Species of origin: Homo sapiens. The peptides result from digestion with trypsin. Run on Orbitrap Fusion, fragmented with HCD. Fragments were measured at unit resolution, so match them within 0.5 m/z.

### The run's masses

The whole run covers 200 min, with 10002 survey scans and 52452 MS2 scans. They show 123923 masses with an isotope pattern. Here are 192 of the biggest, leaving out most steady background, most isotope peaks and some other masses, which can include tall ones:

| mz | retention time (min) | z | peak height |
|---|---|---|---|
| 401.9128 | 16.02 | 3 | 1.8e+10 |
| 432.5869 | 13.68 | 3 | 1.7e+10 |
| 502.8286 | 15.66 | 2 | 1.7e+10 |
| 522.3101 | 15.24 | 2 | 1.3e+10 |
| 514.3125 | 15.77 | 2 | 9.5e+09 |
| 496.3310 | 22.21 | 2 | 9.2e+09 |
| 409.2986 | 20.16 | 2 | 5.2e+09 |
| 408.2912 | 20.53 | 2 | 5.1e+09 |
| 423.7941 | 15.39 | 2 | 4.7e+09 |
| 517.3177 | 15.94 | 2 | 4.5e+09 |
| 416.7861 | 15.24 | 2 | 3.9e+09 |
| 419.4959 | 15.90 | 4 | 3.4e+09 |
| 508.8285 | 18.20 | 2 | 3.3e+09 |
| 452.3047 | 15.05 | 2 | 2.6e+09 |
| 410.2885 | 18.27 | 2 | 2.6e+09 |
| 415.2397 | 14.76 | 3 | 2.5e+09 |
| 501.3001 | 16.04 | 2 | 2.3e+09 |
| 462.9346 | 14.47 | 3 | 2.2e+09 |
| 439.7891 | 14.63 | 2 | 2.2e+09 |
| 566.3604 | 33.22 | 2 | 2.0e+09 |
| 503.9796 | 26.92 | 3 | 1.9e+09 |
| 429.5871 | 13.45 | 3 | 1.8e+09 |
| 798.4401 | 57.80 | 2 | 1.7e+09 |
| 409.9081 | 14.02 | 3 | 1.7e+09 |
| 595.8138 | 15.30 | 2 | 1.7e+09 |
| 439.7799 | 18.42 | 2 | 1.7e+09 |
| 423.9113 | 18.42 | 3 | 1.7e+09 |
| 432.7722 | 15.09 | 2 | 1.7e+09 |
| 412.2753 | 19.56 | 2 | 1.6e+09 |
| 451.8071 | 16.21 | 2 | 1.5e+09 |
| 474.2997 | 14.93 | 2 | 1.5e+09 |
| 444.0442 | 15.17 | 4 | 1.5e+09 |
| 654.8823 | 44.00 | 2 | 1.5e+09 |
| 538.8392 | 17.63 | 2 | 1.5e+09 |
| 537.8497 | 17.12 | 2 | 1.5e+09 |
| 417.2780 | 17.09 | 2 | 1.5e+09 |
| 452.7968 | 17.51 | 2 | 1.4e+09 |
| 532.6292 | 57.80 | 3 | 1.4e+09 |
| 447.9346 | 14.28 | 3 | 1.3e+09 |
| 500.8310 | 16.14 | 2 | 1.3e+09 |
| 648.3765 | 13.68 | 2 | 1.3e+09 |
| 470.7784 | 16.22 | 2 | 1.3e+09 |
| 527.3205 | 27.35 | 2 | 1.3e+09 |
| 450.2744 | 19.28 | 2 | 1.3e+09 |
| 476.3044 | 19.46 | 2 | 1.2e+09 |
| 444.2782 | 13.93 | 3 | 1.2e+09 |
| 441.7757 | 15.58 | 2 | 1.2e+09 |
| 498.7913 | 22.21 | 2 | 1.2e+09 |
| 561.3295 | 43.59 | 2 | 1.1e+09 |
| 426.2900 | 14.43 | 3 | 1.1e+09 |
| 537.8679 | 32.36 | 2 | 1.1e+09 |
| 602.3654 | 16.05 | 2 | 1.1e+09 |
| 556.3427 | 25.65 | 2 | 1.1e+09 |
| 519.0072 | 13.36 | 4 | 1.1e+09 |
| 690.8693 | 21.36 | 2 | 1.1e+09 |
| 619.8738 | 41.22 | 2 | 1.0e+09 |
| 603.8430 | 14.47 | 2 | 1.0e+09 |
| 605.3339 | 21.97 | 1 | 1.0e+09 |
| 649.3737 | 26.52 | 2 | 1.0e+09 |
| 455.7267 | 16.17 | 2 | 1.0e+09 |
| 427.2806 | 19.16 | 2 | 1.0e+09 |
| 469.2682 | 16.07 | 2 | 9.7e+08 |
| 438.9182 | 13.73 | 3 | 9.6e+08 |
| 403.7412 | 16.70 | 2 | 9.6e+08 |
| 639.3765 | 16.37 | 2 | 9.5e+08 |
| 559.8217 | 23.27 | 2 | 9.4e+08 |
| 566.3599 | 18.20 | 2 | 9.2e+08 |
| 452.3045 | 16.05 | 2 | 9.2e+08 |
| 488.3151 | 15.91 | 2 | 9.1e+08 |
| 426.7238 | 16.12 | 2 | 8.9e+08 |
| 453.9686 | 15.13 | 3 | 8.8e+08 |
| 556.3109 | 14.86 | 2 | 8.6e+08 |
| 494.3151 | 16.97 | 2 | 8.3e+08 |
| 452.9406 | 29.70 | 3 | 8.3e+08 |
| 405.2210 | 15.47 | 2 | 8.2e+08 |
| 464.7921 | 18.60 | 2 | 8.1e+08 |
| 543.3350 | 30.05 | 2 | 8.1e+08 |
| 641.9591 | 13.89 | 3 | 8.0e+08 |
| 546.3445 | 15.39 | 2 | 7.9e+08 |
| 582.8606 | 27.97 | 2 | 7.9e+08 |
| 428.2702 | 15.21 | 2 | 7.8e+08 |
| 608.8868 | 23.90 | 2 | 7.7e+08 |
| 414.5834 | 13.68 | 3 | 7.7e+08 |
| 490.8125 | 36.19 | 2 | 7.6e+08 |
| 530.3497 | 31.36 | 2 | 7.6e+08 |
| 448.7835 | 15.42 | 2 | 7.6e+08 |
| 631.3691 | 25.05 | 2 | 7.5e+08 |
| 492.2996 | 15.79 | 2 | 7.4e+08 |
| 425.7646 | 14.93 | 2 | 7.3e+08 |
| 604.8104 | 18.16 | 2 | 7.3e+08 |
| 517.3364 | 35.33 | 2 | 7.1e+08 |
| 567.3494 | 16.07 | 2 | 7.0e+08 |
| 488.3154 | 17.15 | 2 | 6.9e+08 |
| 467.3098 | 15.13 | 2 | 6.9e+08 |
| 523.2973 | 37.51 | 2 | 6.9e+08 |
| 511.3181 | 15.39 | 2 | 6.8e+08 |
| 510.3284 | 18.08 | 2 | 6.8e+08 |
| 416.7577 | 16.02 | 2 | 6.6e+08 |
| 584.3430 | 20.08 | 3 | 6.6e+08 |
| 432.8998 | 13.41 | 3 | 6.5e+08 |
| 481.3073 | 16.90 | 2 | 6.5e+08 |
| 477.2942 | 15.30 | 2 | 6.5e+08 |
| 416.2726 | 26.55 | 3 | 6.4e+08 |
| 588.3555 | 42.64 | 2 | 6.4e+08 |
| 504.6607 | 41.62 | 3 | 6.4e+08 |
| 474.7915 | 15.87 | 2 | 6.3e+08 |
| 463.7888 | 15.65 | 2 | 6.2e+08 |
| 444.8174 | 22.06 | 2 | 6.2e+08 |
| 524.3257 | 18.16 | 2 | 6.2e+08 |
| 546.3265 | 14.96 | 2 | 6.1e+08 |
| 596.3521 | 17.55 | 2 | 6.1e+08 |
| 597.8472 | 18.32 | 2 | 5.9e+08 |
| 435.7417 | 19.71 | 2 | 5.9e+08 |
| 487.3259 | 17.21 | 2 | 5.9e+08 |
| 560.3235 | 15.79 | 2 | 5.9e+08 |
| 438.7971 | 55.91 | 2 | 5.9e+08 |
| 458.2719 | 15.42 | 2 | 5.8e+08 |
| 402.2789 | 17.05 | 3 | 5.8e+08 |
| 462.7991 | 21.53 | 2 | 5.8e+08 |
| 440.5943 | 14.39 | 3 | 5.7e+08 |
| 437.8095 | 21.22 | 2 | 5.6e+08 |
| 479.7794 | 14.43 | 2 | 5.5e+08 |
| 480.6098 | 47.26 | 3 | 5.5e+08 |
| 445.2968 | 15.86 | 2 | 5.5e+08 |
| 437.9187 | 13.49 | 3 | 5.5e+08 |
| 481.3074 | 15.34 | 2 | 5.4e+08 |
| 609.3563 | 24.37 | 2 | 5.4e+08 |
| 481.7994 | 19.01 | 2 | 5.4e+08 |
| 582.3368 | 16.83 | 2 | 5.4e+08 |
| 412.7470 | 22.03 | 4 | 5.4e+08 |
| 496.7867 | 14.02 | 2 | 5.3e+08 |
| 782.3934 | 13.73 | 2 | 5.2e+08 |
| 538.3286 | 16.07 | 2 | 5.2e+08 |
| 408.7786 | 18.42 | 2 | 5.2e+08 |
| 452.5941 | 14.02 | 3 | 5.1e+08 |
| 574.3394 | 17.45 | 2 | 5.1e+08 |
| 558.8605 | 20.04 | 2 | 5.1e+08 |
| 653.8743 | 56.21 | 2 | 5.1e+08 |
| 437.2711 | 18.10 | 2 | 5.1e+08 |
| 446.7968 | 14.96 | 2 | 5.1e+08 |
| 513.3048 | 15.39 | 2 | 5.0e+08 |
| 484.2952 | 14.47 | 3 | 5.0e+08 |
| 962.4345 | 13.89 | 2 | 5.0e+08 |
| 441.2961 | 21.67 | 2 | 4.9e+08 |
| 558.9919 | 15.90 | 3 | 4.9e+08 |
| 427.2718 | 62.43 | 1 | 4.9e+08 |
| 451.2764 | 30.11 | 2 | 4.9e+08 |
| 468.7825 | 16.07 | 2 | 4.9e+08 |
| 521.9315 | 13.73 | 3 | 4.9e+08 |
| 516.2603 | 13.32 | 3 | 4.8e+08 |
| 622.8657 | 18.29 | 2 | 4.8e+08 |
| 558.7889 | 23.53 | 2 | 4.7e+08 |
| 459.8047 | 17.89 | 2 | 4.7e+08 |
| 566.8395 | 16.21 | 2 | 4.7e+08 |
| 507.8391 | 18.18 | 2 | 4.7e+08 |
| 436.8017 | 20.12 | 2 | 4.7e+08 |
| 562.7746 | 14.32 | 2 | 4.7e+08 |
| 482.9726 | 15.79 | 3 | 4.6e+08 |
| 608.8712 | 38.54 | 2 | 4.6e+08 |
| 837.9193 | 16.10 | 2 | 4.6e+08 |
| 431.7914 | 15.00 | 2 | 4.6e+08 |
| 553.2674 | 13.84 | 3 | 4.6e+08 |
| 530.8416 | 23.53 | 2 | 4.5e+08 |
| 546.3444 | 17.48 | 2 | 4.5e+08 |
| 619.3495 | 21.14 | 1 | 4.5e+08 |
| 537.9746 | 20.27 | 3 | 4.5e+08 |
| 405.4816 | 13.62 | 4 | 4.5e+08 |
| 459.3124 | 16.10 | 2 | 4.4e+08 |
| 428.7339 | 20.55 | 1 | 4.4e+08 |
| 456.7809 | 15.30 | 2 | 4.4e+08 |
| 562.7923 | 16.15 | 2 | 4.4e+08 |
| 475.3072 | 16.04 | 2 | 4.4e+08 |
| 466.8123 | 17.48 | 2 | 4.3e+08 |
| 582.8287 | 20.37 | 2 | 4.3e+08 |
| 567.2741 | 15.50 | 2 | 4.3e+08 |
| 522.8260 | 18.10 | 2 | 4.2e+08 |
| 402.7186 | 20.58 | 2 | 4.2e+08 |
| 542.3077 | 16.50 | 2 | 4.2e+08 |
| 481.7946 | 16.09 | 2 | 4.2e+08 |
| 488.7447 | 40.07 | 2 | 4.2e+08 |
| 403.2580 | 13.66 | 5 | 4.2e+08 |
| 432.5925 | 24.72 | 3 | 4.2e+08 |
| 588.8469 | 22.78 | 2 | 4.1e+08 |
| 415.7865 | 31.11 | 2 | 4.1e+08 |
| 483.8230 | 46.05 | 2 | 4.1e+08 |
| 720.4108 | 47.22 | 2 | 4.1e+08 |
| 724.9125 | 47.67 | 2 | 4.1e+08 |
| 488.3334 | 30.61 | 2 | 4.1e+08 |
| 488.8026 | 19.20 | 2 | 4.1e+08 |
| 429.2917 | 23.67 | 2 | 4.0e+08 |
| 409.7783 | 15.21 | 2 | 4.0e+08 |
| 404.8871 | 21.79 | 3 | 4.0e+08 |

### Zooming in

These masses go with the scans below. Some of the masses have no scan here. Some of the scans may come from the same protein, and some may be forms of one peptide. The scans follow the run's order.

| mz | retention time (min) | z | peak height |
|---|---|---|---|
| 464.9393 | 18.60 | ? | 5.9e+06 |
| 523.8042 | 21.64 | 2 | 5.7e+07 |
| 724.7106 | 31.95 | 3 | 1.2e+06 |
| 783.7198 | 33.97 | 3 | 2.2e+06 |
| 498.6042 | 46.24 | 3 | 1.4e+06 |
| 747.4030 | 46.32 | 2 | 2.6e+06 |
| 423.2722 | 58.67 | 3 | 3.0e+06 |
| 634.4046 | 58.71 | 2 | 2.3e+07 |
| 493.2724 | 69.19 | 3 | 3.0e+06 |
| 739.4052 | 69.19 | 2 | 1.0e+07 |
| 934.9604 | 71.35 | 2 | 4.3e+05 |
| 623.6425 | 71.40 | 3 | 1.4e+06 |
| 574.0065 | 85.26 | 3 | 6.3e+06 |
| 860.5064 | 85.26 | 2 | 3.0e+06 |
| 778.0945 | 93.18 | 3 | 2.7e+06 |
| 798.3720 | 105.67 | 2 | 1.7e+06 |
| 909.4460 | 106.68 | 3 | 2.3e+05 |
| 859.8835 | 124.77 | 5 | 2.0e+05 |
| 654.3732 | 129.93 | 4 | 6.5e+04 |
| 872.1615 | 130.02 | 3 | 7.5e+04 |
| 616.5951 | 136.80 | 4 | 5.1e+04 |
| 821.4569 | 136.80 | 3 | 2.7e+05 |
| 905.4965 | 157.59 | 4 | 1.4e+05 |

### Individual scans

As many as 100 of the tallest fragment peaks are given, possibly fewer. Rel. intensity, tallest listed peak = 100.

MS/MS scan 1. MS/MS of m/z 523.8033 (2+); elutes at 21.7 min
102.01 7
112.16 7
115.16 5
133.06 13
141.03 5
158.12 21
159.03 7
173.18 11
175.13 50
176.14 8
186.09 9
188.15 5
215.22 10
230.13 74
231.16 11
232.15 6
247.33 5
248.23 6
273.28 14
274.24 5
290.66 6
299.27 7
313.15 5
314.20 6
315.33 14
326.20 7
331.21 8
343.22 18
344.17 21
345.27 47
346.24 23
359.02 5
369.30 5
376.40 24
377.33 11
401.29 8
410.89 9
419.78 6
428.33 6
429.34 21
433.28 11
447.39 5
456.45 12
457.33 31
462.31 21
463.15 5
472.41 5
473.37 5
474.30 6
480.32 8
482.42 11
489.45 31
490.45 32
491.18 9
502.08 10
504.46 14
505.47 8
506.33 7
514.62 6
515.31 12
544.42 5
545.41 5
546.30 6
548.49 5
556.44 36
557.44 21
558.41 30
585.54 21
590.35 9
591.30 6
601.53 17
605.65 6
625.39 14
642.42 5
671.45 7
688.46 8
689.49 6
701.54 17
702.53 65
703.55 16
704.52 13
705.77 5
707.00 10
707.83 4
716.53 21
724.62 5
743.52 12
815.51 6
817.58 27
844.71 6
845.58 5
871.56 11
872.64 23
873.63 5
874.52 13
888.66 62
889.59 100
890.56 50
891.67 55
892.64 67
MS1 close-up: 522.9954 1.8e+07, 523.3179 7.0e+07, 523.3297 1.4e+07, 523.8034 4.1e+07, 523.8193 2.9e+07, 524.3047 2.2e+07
Fragment ions: 175.13: y1 +R, 331.21: y3 +VG, 491.18: y4 +C(+57.02), 590.35: y5 +V, 344.17: b1 +(+229.16)-N, 457.33: b2 +I, 556.44: b3 +V, 716.53: b4 +C(+57.02), 815.51: b5 +V, 872.64: b6 +G, 158.12: y1-NH3, 215.22: y2-NH3, 313.15: y3-H2O, 314.20: y3-NH3, 474.30: y4-NH3, 429.34: a2, 873.63: b6 isotope
Likeliest peptide: (+229.16)-NIVC(+57.02)VGR (prob. 99%)

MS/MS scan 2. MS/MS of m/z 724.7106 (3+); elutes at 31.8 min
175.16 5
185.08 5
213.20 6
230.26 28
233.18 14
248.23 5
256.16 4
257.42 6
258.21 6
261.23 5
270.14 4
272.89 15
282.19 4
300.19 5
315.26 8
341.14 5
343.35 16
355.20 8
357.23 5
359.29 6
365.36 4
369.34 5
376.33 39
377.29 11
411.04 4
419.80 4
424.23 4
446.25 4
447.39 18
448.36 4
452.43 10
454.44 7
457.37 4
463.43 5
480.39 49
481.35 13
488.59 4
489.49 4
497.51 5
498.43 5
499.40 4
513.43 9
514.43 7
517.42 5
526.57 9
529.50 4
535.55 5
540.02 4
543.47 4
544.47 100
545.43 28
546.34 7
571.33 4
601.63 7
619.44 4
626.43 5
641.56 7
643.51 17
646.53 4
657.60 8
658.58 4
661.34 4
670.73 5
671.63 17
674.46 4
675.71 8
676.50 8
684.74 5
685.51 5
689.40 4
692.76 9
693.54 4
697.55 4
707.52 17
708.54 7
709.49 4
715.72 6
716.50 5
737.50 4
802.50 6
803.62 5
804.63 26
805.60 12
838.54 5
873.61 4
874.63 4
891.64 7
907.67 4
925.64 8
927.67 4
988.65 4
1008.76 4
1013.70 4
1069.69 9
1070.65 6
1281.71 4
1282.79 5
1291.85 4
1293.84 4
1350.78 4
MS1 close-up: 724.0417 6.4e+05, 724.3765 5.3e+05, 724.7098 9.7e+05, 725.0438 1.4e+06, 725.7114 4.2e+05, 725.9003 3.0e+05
Fragment ions: 376.33: y1 +K(+229.16), 447.39: y2 +A, 544.47: y3 +P, 272.89: y3 2+, 707.52: y4 +Y, 804.63: y5 +P, 891.64: y6 +S, 343.35: b1 +(+229.16)-L, 480.39: b2 +H, 737.50: b4 +PC(+57.02), 838.54: b5 +T, 925.64: b6 +S, 1069.69: b8 +SG, 1281.71: b10 +PD, 359.29: y1-NH3, 873.61: y6-H2O, 988.65: y7-H2O, 452.43: a2, 526.57: b8-H2O 2+ or y3-H2O, 377.29: y1 isotope, 448.36: y2 isotope, 481.35: b2 isotope, 545.43: y3 isotope, 708.54: y4 isotope, 805.60: y5 isotope, 1070.65: b8 isotope
Likeliest peptide: (+229.16)-LHPC(+57.02)TSSGPDSPYPAK(+229.16) (prob. 99%)

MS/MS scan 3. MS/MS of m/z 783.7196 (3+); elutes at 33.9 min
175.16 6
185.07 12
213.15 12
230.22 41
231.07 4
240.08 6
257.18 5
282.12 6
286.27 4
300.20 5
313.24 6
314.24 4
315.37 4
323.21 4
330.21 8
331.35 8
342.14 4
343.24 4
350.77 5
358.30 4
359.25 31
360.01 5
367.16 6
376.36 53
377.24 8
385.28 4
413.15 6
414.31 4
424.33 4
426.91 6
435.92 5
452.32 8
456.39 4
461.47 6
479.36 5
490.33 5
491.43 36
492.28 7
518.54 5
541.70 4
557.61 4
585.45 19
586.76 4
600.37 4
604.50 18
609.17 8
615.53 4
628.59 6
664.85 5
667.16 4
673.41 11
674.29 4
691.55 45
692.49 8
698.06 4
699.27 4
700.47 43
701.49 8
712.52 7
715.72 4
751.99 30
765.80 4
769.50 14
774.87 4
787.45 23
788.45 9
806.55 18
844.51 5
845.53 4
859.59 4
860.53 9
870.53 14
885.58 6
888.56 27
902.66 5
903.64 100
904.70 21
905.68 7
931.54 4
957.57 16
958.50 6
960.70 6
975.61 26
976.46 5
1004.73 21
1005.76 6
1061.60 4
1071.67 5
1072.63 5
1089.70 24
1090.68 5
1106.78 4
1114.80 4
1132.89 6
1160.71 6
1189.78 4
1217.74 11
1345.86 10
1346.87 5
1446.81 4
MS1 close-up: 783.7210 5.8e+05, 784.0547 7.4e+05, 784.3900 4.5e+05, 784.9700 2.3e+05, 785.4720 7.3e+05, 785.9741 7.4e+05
Fragment ions: 376.36: y1 +K(+229.16), 491.43: y2 +D, 604.50: y3 +I, 691.55: y4 +S, 806.55: y5 +D, 903.64: y6 +P, 1004.73: y7 +T, 359.25: b1 +(+229.16)-E, 456.39: b2 +P, 585.45: b3 +E, 700.47: b4 +D, 787.45: b5 +S, 888.56: b6 +T, 975.61: b7 +S, 1089.70: b8 +N, 1217.74: b9 +Q, 1345.86: b10 +Q, 673.41: b10 2+, 1446.81: b11 +T, 885.58: y6-H2O, 769.50: b5-H2O, 870.53: b6-H2O, 957.57: b7-H2O, 860.53: a6, 377.24: y1 isotope, 492.28: y2 isotope, 692.49: y4 isotope, 701.49: b4 isotope, 788.45: b5 isotope, 904.70: y6 isotope, 958.50: b7-H2O isotope, 976.46: b7 isotope, 1005.76: y7 isotope, 1090.68: b8 isotope, 1346.87: b10 isotope
Likeliest peptide: (+229.16)-EPEDSTSNQQTPDSIDK(+229.16) (prob. 99%)

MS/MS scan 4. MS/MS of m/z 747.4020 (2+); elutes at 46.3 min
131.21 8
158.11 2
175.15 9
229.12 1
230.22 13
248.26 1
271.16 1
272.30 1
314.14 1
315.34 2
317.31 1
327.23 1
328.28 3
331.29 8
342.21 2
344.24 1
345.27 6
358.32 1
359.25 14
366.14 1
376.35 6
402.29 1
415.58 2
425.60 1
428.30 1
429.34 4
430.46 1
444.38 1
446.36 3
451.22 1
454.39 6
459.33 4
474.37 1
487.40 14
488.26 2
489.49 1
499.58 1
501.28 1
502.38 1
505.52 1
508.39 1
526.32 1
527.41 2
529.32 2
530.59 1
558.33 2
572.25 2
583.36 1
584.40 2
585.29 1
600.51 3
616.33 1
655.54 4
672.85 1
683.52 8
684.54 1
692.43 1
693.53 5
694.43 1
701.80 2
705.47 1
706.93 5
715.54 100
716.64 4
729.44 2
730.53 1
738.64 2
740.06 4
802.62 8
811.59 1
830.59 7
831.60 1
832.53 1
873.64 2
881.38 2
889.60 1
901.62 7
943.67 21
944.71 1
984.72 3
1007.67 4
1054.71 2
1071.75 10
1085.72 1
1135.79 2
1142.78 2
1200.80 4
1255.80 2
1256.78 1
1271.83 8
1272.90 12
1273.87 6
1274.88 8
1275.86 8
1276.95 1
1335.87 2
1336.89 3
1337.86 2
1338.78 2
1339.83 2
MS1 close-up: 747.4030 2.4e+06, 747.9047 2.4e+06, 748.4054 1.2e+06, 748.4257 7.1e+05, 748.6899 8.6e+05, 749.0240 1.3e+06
Fragment ions: 175.15: y1 +R, 345.27: y3 +GL, 446.36: y4 +T, 1007.67: y9, 1135.79: y10 +Q, 359.25: b1 +(+229.16)-E, 487.40: b2 +Q, 584.40: b3 +P, 683.52: b4 +V, 830.59: b5 +F, 901.62: b6 +A, 158.11: y1-NH3, 328.28: y3-NH3, 429.34: y4-NH3, 331.29: a1, 459.33: a2, 655.54: a4, 802.62: a5, 430.46: y4-NH3 isotope, 488.26: b2 isotope, 585.29: b3 isotope, 684.54: b4 isotope, 831.60: b5 isotope
Likeliest peptide: (+229.16)-EQPVFAM(+15.99)TGLR (prob. 99%)

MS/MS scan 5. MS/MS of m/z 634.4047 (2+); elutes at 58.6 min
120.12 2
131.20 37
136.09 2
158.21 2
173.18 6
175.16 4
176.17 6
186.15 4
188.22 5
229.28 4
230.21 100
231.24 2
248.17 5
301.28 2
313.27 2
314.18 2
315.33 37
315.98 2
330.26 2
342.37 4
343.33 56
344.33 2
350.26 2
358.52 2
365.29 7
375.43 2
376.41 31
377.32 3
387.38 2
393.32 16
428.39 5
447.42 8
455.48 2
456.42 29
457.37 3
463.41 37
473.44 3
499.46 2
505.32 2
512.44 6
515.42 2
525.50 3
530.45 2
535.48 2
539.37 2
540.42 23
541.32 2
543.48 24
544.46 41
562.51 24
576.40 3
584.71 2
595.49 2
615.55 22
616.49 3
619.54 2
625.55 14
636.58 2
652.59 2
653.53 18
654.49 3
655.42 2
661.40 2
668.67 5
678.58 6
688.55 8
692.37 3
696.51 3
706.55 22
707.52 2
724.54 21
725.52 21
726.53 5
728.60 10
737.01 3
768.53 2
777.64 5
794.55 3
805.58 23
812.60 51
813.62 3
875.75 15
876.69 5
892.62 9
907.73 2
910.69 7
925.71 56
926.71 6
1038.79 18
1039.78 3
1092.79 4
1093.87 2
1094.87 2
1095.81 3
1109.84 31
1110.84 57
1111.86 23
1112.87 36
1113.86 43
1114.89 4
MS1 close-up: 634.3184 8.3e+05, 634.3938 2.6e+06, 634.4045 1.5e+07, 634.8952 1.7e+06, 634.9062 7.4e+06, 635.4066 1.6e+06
Fragment ions: 376.41: y1 +K(+229.16), 463.41: y2 +S, 562.51: y3 +V, 725.52: y4 +Y, 812.60: y5 +S, 925.71: y6 +I, 343.33: b1 +(+229.16)-I, 456.42: b2 +I, 543.48: b3 +S, 706.55: b4 +Y, 805.58: b5 +V, 892.62: b6 +S, 544.46: y3-H2O, 794.55: y5-H2O, 907.73: y6-H2O, 525.50: b3-H2O, 688.55: b4-H2O, 315.33: a1, 428.39: a2, 678.58: a4, 777.64: a5, 625.55: prec-H2O 2+, 136.09: immonium Y, 377.32: y1 isotope, 457.37: b2 isotope, 726.53: y4 isotope, 813.62: y5 isotope, 926.71: y6 isotope
Likeliest peptide: (+229.16)-IISYVSK(+229.16) (prob. 99%)

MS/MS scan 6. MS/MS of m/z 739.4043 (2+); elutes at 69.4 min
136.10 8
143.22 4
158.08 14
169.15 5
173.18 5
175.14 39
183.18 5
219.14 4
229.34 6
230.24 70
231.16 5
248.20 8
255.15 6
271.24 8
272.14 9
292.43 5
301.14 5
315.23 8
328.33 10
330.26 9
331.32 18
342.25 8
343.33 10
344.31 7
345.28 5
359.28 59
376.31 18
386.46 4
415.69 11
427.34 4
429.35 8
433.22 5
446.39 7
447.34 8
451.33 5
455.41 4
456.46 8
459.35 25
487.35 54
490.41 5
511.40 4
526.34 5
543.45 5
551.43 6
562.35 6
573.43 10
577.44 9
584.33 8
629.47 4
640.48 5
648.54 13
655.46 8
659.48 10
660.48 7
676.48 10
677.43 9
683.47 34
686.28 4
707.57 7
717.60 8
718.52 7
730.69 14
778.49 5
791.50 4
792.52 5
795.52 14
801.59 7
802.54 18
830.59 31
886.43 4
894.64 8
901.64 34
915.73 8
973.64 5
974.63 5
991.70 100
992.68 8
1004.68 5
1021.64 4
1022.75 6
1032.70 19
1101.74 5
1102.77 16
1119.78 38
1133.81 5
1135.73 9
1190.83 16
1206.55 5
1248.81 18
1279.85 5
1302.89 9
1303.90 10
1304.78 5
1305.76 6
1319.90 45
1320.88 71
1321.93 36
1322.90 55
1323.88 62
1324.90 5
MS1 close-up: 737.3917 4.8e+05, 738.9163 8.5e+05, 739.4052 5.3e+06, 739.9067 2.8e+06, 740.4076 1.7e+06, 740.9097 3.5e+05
Against scan 4, the neutral mass is about 16.00 Da lighter. Recurring here: scan 4's b1, b2, b3, b4, b5, b6, y1 and y4. Moved by the same mass: that scan's y9 to 991.70, y10 to 1119.78.
Fragment ions: 175.14: y1 +R, 446.39: y4 +TGL, 577.44: y5 +M, 648.54: y6 +A, 795.52: y7 +F, 894.64: y8 +V, 991.70: y9 +P, 1119.78: y10 +Q, 359.28: b1 +(+229.16)-E, 487.35: b2 +Q, 584.33: b3 +P, 683.47: b4 +V, 830.59: b5 +F, 901.64: b6 +A, 1032.70: b7 +M, 1133.81: b8 +T, 1190.83: b9 +G, 1303.90: b10 +L, 271.24: y2-NH3, 328.33: y3-NH3, 429.35: y4-NH3, 778.49: y7-NH3, 973.64: y9-H2O, 1101.74: y10-H2O, 1102.77: y10-NH3, 331.32: a1, 459.35: a2, 655.46: a4, 802.54: a5, 1004.68: a7, 730.69: prec-H2O 2+, 992.68: y9 isotope, 1304.78: b10 isotope
Likeliest peptide: (+229.16)-EQPVFAMTGLR (prob. 99%)

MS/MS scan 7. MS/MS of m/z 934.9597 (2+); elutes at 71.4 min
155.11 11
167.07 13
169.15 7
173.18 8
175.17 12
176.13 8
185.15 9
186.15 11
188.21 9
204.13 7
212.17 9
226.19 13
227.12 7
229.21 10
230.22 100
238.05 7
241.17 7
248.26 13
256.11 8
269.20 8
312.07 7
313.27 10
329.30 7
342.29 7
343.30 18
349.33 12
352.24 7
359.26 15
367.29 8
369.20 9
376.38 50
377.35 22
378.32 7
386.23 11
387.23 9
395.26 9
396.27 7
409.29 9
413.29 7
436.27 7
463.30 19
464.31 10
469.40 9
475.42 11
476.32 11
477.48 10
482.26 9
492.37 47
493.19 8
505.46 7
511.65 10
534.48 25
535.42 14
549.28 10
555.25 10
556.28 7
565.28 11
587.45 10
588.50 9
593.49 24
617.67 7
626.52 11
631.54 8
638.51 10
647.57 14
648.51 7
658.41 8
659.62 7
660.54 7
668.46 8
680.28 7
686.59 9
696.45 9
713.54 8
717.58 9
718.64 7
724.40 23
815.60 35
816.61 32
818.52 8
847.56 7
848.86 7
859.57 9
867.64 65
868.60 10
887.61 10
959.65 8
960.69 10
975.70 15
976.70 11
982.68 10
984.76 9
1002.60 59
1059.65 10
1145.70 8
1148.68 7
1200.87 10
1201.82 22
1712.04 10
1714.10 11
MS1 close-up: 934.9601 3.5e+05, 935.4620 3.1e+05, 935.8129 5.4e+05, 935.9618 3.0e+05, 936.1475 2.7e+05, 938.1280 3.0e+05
Fragment ions: 376.38: y1 +K(+229.16), 463.30: y2 +S, 626.52: y3 +Y, 713.54: y4 +S, 867.64: y6 +GP, 982.68: y7 +D, 1145.70: y8 +Y, 492.37: b2 +(+229.16)-FD, 593.49: b3 +T, 724.40: b4 +M, 887.61: b5 +Y, 1002.60: b6 +D, 1059.65: b7 +G, 359.26: y1-NH3, 349.33: a1, 565.28: a3, 859.57: a5, 696.45: a4 or y4-NH3, 493.19: b2 isotope, 868.60: y6 isotope
Likeliest peptide: (+229.16)-FDTMYDGPSYSK(+229.16) (prob. 99%)

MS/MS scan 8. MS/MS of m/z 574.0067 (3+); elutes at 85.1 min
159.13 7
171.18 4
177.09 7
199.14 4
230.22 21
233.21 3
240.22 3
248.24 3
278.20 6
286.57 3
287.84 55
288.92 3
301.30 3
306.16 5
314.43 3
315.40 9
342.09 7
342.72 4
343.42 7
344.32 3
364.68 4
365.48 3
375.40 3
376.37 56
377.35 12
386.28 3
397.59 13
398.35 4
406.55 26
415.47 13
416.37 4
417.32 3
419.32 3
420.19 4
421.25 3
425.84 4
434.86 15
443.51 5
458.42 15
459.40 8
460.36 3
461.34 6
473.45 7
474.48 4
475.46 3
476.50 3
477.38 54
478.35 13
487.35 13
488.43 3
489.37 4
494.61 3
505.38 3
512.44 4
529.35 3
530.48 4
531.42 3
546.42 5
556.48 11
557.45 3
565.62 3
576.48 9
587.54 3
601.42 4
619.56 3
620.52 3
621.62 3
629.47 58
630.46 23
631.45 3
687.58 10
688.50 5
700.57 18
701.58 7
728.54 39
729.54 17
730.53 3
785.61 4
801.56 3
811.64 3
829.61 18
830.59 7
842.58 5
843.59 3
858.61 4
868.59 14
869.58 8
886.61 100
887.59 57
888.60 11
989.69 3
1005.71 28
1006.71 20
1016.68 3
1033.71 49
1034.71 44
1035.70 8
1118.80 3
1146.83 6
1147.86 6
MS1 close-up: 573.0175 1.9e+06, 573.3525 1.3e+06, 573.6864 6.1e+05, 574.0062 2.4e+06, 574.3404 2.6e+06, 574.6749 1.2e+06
Fragment ions: 376.37: y1 +K(+229.16), 477.38: y2 +T, 287.84: y3 2+ +P, 687.58: y4 +I, 546.42: y8 2+, 343.42: b1 +(+229.16)-L, 458.42: b2 +D, 629.47: b4 +NG, 728.54: b5 +V, 829.61: b6 +T, 415.47: b6 2+, 886.61: b7 +G, 1033.71: b8 +F, 1146.83: b9 +I, 556.48: y3-H2O, 406.55: b6-H2O 2+, 868.59: b7-H2O, 434.86: b7-H2O 2+, 315.40: a1, 700.57: a5, 377.35: y1 isotope, 478.35: y2 isotope, 630.46: b4 isotope, 688.50: y4 isotope, 729.54: b5 isotope, 830.59: b6 isotope, 869.58: b7-H2O isotope, 887.59: b7 isotope
Likeliest peptide: (+229.16)-LDNGVTGFIPTK(+229.16) (prob. 99%)

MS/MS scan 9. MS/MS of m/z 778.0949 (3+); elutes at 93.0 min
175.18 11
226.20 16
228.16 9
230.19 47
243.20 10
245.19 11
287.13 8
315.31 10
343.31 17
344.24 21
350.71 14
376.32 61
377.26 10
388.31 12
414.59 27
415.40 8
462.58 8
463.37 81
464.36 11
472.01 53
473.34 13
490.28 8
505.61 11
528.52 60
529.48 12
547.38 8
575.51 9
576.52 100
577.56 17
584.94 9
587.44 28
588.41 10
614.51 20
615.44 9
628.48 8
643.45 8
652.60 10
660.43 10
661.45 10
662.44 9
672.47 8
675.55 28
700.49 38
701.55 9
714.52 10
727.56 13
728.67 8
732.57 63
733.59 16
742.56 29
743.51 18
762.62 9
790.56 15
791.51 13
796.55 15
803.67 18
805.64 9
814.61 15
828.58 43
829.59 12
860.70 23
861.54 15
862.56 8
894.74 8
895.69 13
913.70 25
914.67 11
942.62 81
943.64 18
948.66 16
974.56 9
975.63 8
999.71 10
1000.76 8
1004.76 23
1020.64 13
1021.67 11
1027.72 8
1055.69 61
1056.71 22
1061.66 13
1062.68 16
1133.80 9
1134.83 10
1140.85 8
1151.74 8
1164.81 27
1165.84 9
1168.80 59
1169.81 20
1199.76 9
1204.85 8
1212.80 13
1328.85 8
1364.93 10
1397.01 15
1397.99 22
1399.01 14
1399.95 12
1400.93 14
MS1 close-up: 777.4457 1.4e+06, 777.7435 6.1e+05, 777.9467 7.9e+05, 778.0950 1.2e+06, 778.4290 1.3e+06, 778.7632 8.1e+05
Fragment ions: 376.32: y1 +K(+229.16), 463.37: y2 +S, 576.52: y3 +I, 675.55: y4 +V, 732.57: y5 +G, 803.67: y6 +A, 860.70: y7 +G, 1004.76: y9 +GS, 1164.81: y10 +C(+57.02), 344.24: b1 +(+229.16)-N, 473.34: b2 +E, 587.44: b3 +N, 700.49: b4 +L, 828.58: b5 +Q, 942.62: b6 +N, 472.01: b6 2+, 1055.69: b7 +L, 528.52: b7 2+, 1168.80: b8 +L, 1328.85: b9 +C(+57.02), 1151.74: b8-NH3, 672.47: a4, 1027.72: a7, 377.26: y1 isotope, 464.36: y2 isotope, 577.56: y3 isotope, 588.41: b3 isotope, 701.55: b4 isotope, 733.59: y5 isotope, 861.54: y7 isotope, 943.64: b6 isotope, 1056.71: b7 isotope, 1165.84: y10 isotope, 1169.81: b8 isotope
Likeliest peptide: (+229.16)-NENLQNLLC(+57.02)GSGAGVISK(+229.16) (prob. 99%)

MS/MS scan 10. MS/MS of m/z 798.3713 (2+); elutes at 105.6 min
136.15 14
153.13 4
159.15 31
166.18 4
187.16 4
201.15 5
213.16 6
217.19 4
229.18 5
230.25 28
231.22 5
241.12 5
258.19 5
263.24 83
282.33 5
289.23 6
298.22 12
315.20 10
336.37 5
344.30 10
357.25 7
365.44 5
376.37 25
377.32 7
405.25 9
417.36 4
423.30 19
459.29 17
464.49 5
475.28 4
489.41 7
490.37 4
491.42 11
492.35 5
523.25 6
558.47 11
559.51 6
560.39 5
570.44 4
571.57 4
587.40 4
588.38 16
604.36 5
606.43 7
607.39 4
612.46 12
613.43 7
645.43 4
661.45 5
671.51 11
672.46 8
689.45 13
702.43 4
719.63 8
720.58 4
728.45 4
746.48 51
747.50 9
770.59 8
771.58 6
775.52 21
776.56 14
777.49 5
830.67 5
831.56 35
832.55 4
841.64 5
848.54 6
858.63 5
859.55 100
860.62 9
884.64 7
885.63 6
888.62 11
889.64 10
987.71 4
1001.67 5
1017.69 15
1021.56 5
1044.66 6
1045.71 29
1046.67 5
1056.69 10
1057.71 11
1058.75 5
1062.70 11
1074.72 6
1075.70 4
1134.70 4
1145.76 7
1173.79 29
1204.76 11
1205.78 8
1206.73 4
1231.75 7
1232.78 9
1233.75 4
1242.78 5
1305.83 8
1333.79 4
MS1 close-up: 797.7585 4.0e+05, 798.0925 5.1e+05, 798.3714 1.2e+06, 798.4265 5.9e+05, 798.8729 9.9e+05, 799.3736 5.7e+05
Fragment ions: 166.18: y1 +F, 263.24: y2 +P, 423.30: y3 +C(+57.02), 344.30: b1 +(+229.16)-N, 459.29: b2 +D, 588.38: b3 +E, 689.45: b4 +T, 746.48: b5 +G, 859.55: b6 +L, 1045.71: b7 +W, 1173.79: b8 +Q, 1333.79: b9 +C(+57.02), 405.25: y3-H2O, 570.44: b3-H2O, 671.51: b4-H2O, 728.45: b5-H2O, 661.45: a4, 831.56: a6, 159.15: immonium W, 747.50: b5 isotope, 860.62: b6 isotope, 1046.67: b7 isotope
Likeliest peptide: (+229.16)-NDETGLWQC(+57.02)PF (prob. 99%)

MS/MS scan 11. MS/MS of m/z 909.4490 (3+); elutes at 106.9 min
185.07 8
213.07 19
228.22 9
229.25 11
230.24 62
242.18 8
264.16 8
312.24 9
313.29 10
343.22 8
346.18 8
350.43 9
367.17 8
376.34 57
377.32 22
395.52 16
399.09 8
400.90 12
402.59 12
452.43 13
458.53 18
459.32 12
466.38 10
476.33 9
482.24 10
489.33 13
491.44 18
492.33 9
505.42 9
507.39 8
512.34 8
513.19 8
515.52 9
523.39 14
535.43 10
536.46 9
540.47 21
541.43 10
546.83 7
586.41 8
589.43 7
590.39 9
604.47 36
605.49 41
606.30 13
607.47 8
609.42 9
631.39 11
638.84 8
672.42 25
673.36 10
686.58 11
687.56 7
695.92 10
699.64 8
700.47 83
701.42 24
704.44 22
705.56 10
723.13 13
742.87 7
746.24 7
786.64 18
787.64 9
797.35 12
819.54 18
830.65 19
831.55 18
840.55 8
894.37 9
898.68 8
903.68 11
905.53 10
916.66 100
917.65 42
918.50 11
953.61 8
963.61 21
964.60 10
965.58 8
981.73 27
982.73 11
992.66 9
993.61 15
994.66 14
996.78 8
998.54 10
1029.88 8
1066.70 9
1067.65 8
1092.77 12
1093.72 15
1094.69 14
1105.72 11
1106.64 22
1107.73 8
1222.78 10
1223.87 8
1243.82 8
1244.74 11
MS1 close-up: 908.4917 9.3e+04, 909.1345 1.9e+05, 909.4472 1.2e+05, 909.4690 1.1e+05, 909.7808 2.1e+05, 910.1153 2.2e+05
Fragment ions: 376.34: y1 +K(+229.16), 491.44: y2 +D, 605.49: y3 +N, 704.44: y4 +V, 819.54: y5 +D, 916.66: y6 +P, 1029.88: y7 +L, 515.52: y7 2+, 540.47: b2 +(+229.16)-FY, 700.47: b3 +C(+57.02), 1222.78: b8, 963.61: b6-H2O, 840.55: b12-H2O 2+, 512.34: a2, 672.42: a3, 953.61: a6, 1066.70: a7, 903.68: prec-H2O 3+, 541.43: b2 isotope, 606.30: y3 isotope, 701.42: b3 isotope, 705.56: y4 isotope, 917.65: y6 isotope, 964.60: b6-H2O isotope, 1223.87: b8 isotope
Likeliest peptide: (+229.16)-FYC(+57.02)PPSLQMDDNLPDVNDK(+229.16) (prob. 99%)

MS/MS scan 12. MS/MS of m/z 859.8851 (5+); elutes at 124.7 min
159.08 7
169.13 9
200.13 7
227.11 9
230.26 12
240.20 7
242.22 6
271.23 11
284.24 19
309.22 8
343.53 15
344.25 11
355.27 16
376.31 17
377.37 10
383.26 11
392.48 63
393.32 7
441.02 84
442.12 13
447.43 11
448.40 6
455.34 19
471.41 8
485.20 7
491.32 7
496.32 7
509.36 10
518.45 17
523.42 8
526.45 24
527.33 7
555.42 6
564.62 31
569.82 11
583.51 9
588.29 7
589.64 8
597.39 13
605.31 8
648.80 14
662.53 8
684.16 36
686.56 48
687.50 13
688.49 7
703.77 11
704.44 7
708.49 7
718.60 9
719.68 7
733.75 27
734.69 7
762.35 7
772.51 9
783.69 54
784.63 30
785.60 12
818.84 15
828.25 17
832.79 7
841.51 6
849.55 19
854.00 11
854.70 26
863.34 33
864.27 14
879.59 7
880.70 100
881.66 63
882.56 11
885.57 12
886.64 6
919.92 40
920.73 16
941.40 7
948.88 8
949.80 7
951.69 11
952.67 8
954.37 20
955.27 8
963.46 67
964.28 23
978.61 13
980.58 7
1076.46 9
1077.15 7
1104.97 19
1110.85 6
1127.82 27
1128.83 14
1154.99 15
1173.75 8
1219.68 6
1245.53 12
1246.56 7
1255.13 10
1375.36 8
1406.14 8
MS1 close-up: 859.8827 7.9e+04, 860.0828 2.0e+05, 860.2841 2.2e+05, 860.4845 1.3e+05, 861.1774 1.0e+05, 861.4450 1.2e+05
Fragment ions: 376.31: y1 +K(+229.16), 447.43: y2 +A, 518.45: y3 +A, 589.64: y4 +A, 686.56: y5 +P, 783.69: y6 +P, 392.48: y6 2+, 880.70: y7 +P, 441.02: y7 2+, 951.69: y8 +A, 703.77: y13 2+, 662.53: b3 +(+229.16)-YRL, 1127.82: b8, 564.62: b8 2+, 684.16: b11 2+ +PAA, 733.75: b12 2+ +V, 863.34: b15 2+ +TSA, 919.92: b16 2+ +L, 963.46: b17 2+ +S, 1076.46: b19 2+ +PE, 1104.97: b20 2+ +G, 1245.53: b23-H2O 2+, 687.50: y5 isotope, 784.63: y6 isotope, 881.66: y7 isotope, 952.67: y8 isotope, 1128.83: b8 isotope
Likeliest peptide: (+229.16)-YRLPPGVDPAAVTSALSPEGVLSIQAAPASAQAPPPAAAK(+229.16) (prob. 99%)

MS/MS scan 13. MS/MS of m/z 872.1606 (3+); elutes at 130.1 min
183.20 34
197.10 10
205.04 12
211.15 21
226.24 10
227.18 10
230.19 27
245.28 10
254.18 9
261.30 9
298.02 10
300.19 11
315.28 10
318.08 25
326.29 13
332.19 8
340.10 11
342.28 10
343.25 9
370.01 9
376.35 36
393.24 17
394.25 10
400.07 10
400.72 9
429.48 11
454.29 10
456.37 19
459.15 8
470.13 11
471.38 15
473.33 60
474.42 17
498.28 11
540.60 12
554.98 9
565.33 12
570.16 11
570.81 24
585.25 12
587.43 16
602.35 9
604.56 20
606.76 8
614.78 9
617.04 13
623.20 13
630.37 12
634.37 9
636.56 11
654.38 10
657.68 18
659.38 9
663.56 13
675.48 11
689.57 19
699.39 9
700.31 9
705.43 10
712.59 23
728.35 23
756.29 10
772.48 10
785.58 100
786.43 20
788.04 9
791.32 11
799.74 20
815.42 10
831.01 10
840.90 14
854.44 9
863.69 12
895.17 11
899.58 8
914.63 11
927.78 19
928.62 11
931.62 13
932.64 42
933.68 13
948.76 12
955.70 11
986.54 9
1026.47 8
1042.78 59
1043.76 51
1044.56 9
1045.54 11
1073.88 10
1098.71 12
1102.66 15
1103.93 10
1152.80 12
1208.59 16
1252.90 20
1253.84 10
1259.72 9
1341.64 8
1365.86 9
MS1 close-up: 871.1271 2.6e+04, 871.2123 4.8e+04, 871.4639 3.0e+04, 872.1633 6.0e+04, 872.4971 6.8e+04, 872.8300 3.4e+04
Fragment ions: 376.35: y1 +K(+229.16), 473.33: y2 +P, 587.43: y3 +N, 785.58: y5 +PT, 932.64: y6 +F, 1045.54: y7 +L, 1102.66: y8 +G, 712.59: b4, 927.78: b6 +SQ, 1042.78: b7 +D, 1252.90: b9 +PL, 1365.86: b10 +L, 914.63: y6-H2O, 315.28: a1, 456.37: b2 or y2-NH3, 474.42: y2 isotope, 786.43: y5 isotope, 928.62: b6 isotope, 933.68: y6 isotope, 1253.84: b9 isotope
Likeliest peptide: (+229.16)-LLQQSQDPLLM(+15.99)GLFPTNPK(+229.16) (prob. 99%)

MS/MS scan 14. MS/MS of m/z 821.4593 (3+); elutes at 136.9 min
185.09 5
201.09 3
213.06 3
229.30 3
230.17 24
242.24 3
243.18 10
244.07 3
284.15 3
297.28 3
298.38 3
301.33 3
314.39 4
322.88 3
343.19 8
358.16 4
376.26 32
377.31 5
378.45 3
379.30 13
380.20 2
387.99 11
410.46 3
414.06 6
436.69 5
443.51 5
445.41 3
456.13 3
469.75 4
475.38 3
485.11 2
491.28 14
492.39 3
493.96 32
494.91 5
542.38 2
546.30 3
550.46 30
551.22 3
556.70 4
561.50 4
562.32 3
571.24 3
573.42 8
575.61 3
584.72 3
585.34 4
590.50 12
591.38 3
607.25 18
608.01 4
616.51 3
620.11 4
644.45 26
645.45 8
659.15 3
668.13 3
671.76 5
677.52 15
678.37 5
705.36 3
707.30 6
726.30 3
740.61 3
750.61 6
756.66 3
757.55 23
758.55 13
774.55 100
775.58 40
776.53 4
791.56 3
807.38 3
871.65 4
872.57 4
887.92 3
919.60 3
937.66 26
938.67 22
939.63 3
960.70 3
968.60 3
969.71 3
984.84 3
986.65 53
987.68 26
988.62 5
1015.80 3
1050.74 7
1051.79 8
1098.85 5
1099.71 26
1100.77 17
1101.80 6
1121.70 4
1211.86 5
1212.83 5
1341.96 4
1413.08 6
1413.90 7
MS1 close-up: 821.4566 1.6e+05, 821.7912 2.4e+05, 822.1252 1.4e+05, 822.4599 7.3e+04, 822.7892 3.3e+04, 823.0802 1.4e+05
Fragment ions: 376.26: y1 +K(+229.16), 491.28: y2 +D, 590.50: y3 +V, 677.52: y4 +S, 774.55: y5 +P, 387.99: y5 2+, 937.66: y6 +Y, 1050.74: y7 +I, 1121.70: y8 +A, 445.41: b2 +(+229.16)-QS, 644.45: b4 +QA, 757.55: b5 +I, 871.65: b6 +N, 493.96: b7 2+ +D, 1099.71: b8 +L, 550.46: b8 2+, 607.25: b9 2+ +L, 1341.96: b10 +E, 919.60: y6-H2O, 968.60: b7-H2O, 986.65: b7 or b16 2+, 377.31: y1 isotope, 492.39: y2 isotope, 591.38: y3 isotope, 645.45: b4 isotope, 678.37: y4 isotope, 758.55: b5 isotope, 775.58: y5 isotope, 1100.77: b8 isotope
Likeliest peptide: (+229.16)-QSQAINDLLEAIYPSVDK(+229.16) (prob. 99%)

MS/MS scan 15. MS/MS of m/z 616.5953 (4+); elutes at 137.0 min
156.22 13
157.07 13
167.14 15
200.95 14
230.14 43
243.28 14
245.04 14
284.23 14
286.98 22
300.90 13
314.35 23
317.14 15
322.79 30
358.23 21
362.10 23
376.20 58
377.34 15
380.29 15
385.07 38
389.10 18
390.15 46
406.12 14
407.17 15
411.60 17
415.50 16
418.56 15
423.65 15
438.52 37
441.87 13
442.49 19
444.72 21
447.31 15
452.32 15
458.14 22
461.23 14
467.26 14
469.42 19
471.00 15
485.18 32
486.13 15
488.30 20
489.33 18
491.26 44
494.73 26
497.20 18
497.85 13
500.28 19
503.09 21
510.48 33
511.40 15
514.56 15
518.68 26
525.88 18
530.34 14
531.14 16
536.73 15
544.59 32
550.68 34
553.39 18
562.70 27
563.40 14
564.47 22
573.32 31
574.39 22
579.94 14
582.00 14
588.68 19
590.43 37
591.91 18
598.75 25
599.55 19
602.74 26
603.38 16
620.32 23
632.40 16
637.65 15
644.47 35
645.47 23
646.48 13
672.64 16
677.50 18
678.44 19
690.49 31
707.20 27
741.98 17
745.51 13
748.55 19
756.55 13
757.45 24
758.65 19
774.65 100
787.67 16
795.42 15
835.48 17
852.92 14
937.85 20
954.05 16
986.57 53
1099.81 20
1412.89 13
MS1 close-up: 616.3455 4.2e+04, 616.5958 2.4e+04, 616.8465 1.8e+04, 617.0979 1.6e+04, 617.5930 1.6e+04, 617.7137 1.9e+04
Fragment ions: 376.20: y1 +K(+229.16), 491.26: y2 +D, 590.43: y3 +V, 677.50: y4 +S, 774.65: y5 +P, 469.42: y6 2+ +Y, 358.23: b1 +(+229.16)-Q, 573.32: b3 +SQ, 644.47: b4 +A, 757.45: b5 +I, 1099.81: b8 +NDL, 1412.89: b11 +LEA, 707.20: b11 2+, 986.57: b7 or b16 2+, 377.34: y1 isotope
Likeliest peptide: (+229.16)-QSQAINDLLEAIYPSVDK(+229.16) picked at isotope +1 (prob. 99%)

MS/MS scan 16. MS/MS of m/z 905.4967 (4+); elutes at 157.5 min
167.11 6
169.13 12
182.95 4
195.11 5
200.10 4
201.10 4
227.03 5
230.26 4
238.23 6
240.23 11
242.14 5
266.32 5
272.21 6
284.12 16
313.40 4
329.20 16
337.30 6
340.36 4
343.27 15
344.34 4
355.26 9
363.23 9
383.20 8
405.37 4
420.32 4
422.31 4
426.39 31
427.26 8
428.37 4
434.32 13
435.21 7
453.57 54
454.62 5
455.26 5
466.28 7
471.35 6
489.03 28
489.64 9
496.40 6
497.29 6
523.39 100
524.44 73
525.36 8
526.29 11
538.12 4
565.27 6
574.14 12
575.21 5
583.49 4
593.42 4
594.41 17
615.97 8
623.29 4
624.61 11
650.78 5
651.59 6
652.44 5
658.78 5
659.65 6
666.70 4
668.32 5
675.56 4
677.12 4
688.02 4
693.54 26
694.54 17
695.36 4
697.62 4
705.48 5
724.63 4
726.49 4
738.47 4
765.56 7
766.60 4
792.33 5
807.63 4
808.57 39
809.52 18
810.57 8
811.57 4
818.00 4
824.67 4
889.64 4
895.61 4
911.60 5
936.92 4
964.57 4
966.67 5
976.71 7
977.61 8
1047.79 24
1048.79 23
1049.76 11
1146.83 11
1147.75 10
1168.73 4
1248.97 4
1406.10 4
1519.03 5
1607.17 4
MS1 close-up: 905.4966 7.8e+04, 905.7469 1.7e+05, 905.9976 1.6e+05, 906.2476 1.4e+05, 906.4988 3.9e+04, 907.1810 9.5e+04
Fragment ions: 329.20: y4, 426.39: y5 +P, 523.39: y6 +P, 343.27: b1 +(+229.16)-L, 693.54: b5, 808.57: b6 +D, 453.57: b7 2+ +P, 976.71: b8 +A, 489.03: b8 2+, 1047.79: b9 +A, 1146.83: b10 +V, 574.14: b10 2+, 624.61: b11 2+ +T, 705.48: y8-NH3, 675.56: b5-H2O, 594.41: y7 or b4, 427.26: y5 isotope, 809.52: b6 isotope, 1147.75: b10 isotope
Likeliest peptide: (+229.16)-LPPGVDPAAVTSALSPEGVLSIQAAPASAQAPPPAAA (prob. 90%)

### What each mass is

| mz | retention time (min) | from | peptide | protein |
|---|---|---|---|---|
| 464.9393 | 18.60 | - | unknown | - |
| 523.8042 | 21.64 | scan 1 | (+229.16)-NIVC(+57.02)VGR | FAHD1 |
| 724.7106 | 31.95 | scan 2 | (+229.16)-LHPC(+57.02)TSSGPDSPYPAK(+229.16) | MYO19 |
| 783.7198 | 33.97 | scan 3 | (+229.16)-EPEDSTSNQQTPDSIDK(+229.16) | PPP1R9A |
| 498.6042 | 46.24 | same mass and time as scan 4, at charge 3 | (+229.16)-EQPVFAM(+15.99)TGLR | AGK |
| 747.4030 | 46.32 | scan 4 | (+229.16)-EQPVFAM(+15.99)TGLR | AGK |
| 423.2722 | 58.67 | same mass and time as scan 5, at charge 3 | (+229.16)-IISYVSK(+229.16) | FAHD1 |
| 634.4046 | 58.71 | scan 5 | (+229.16)-IISYVSK(+229.16) | FAHD1 |
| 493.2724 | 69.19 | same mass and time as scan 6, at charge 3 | (+229.16)-EQPVFAMTGLR | AGK |
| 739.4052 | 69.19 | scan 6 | (+229.16)-EQPVFAMTGLR | AGK |
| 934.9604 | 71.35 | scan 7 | (+229.16)-FDTMYDGPSYSK(+229.16) | PPP1R9A |
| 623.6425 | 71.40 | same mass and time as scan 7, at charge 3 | (+229.16)-FDTMYDGPSYSK(+229.16) | PPP1R9A |
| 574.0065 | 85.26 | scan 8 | (+229.16)-LDNGVTGFIPTK(+229.16) | SUPT6H |
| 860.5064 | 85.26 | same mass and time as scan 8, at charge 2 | (+229.16)-LDNGVTGFIPTK(+229.16) | SUPT6H |
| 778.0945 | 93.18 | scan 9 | (+229.16)-NENLQNLLC(+57.02)GSGAGVISK(+229.16) | SLC25A19 |
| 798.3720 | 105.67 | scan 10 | (+229.16)-NDETGLWQC(+57.02)PF | SUPT6H |
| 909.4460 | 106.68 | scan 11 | (+229.16)-FYC(+57.02)PPSLQMDDNLPDVNDK(+229.16) | ZNF800 |
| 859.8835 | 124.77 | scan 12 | (+229.16)-YRLPPGVDPAAVTSALSPEGVLSIQAAPASAQAPPPAAAK(+229.16) | HSPB6 |
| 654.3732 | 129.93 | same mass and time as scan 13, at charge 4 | (+229.16)-LLQQSQDPLLM(+15.99)GLFPTNPK(+229.16) | MYO19 |
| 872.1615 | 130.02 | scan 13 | (+229.16)-LLQQSQDPLLM(+15.99)GLFPTNPK(+229.16) | MYO19 |
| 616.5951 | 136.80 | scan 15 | (+229.16)-QSQAINDLLEAIYPSVDK(+229.16) picked at isotope +1 | ZNF800 |
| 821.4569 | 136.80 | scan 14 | (+229.16)-QSQAINDLLEAIYPSVDK(+229.16) | ZNF800 |
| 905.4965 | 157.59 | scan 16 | (+229.16)-LPPGVDPAAVTSALSPEGVLSIQAAPASAQAPPPAAA | HSPB6 |

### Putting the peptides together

- Scans 1 and 5: 2 peptides of Oxaloacetate tautomerase FAHD1, mitochondrial (FAHD1, Q6P587). These scans cover residues 16-22 and 169-175 of its 221 residues.
- Scans 2 and 13: 2 peptides of Unconventional myosin-XIX (MYO19, Q96H55). These scans cover residues 558-576 and 675-690 of its 970 residues.
- Scans 3 and 7: 2 peptides of Neurabin-1 (PPP1R9A, Q9ULJ8). These scans cover residues 127-138 and 302-318 of its 1098 residues.
- Scans 8 and 10: 2 peptides of Transcription elongation factor SPT6 (SUPT6H, Q7KZ85). These scans cover residues 1190-1200 and 1232-1243 of its 1726 residues.
- Scans 11, 14 and 15: 2 peptides of Zinc finger protein 800 (ZNF800, Q2TB10). These scans cover residues 90-126 of its 664 residues.
- Scans 12 and 16: 2 peptides of Heat shock protein beta-6 (HSPB6, O14558). These scans cover residues 121-160 of its 160 residues.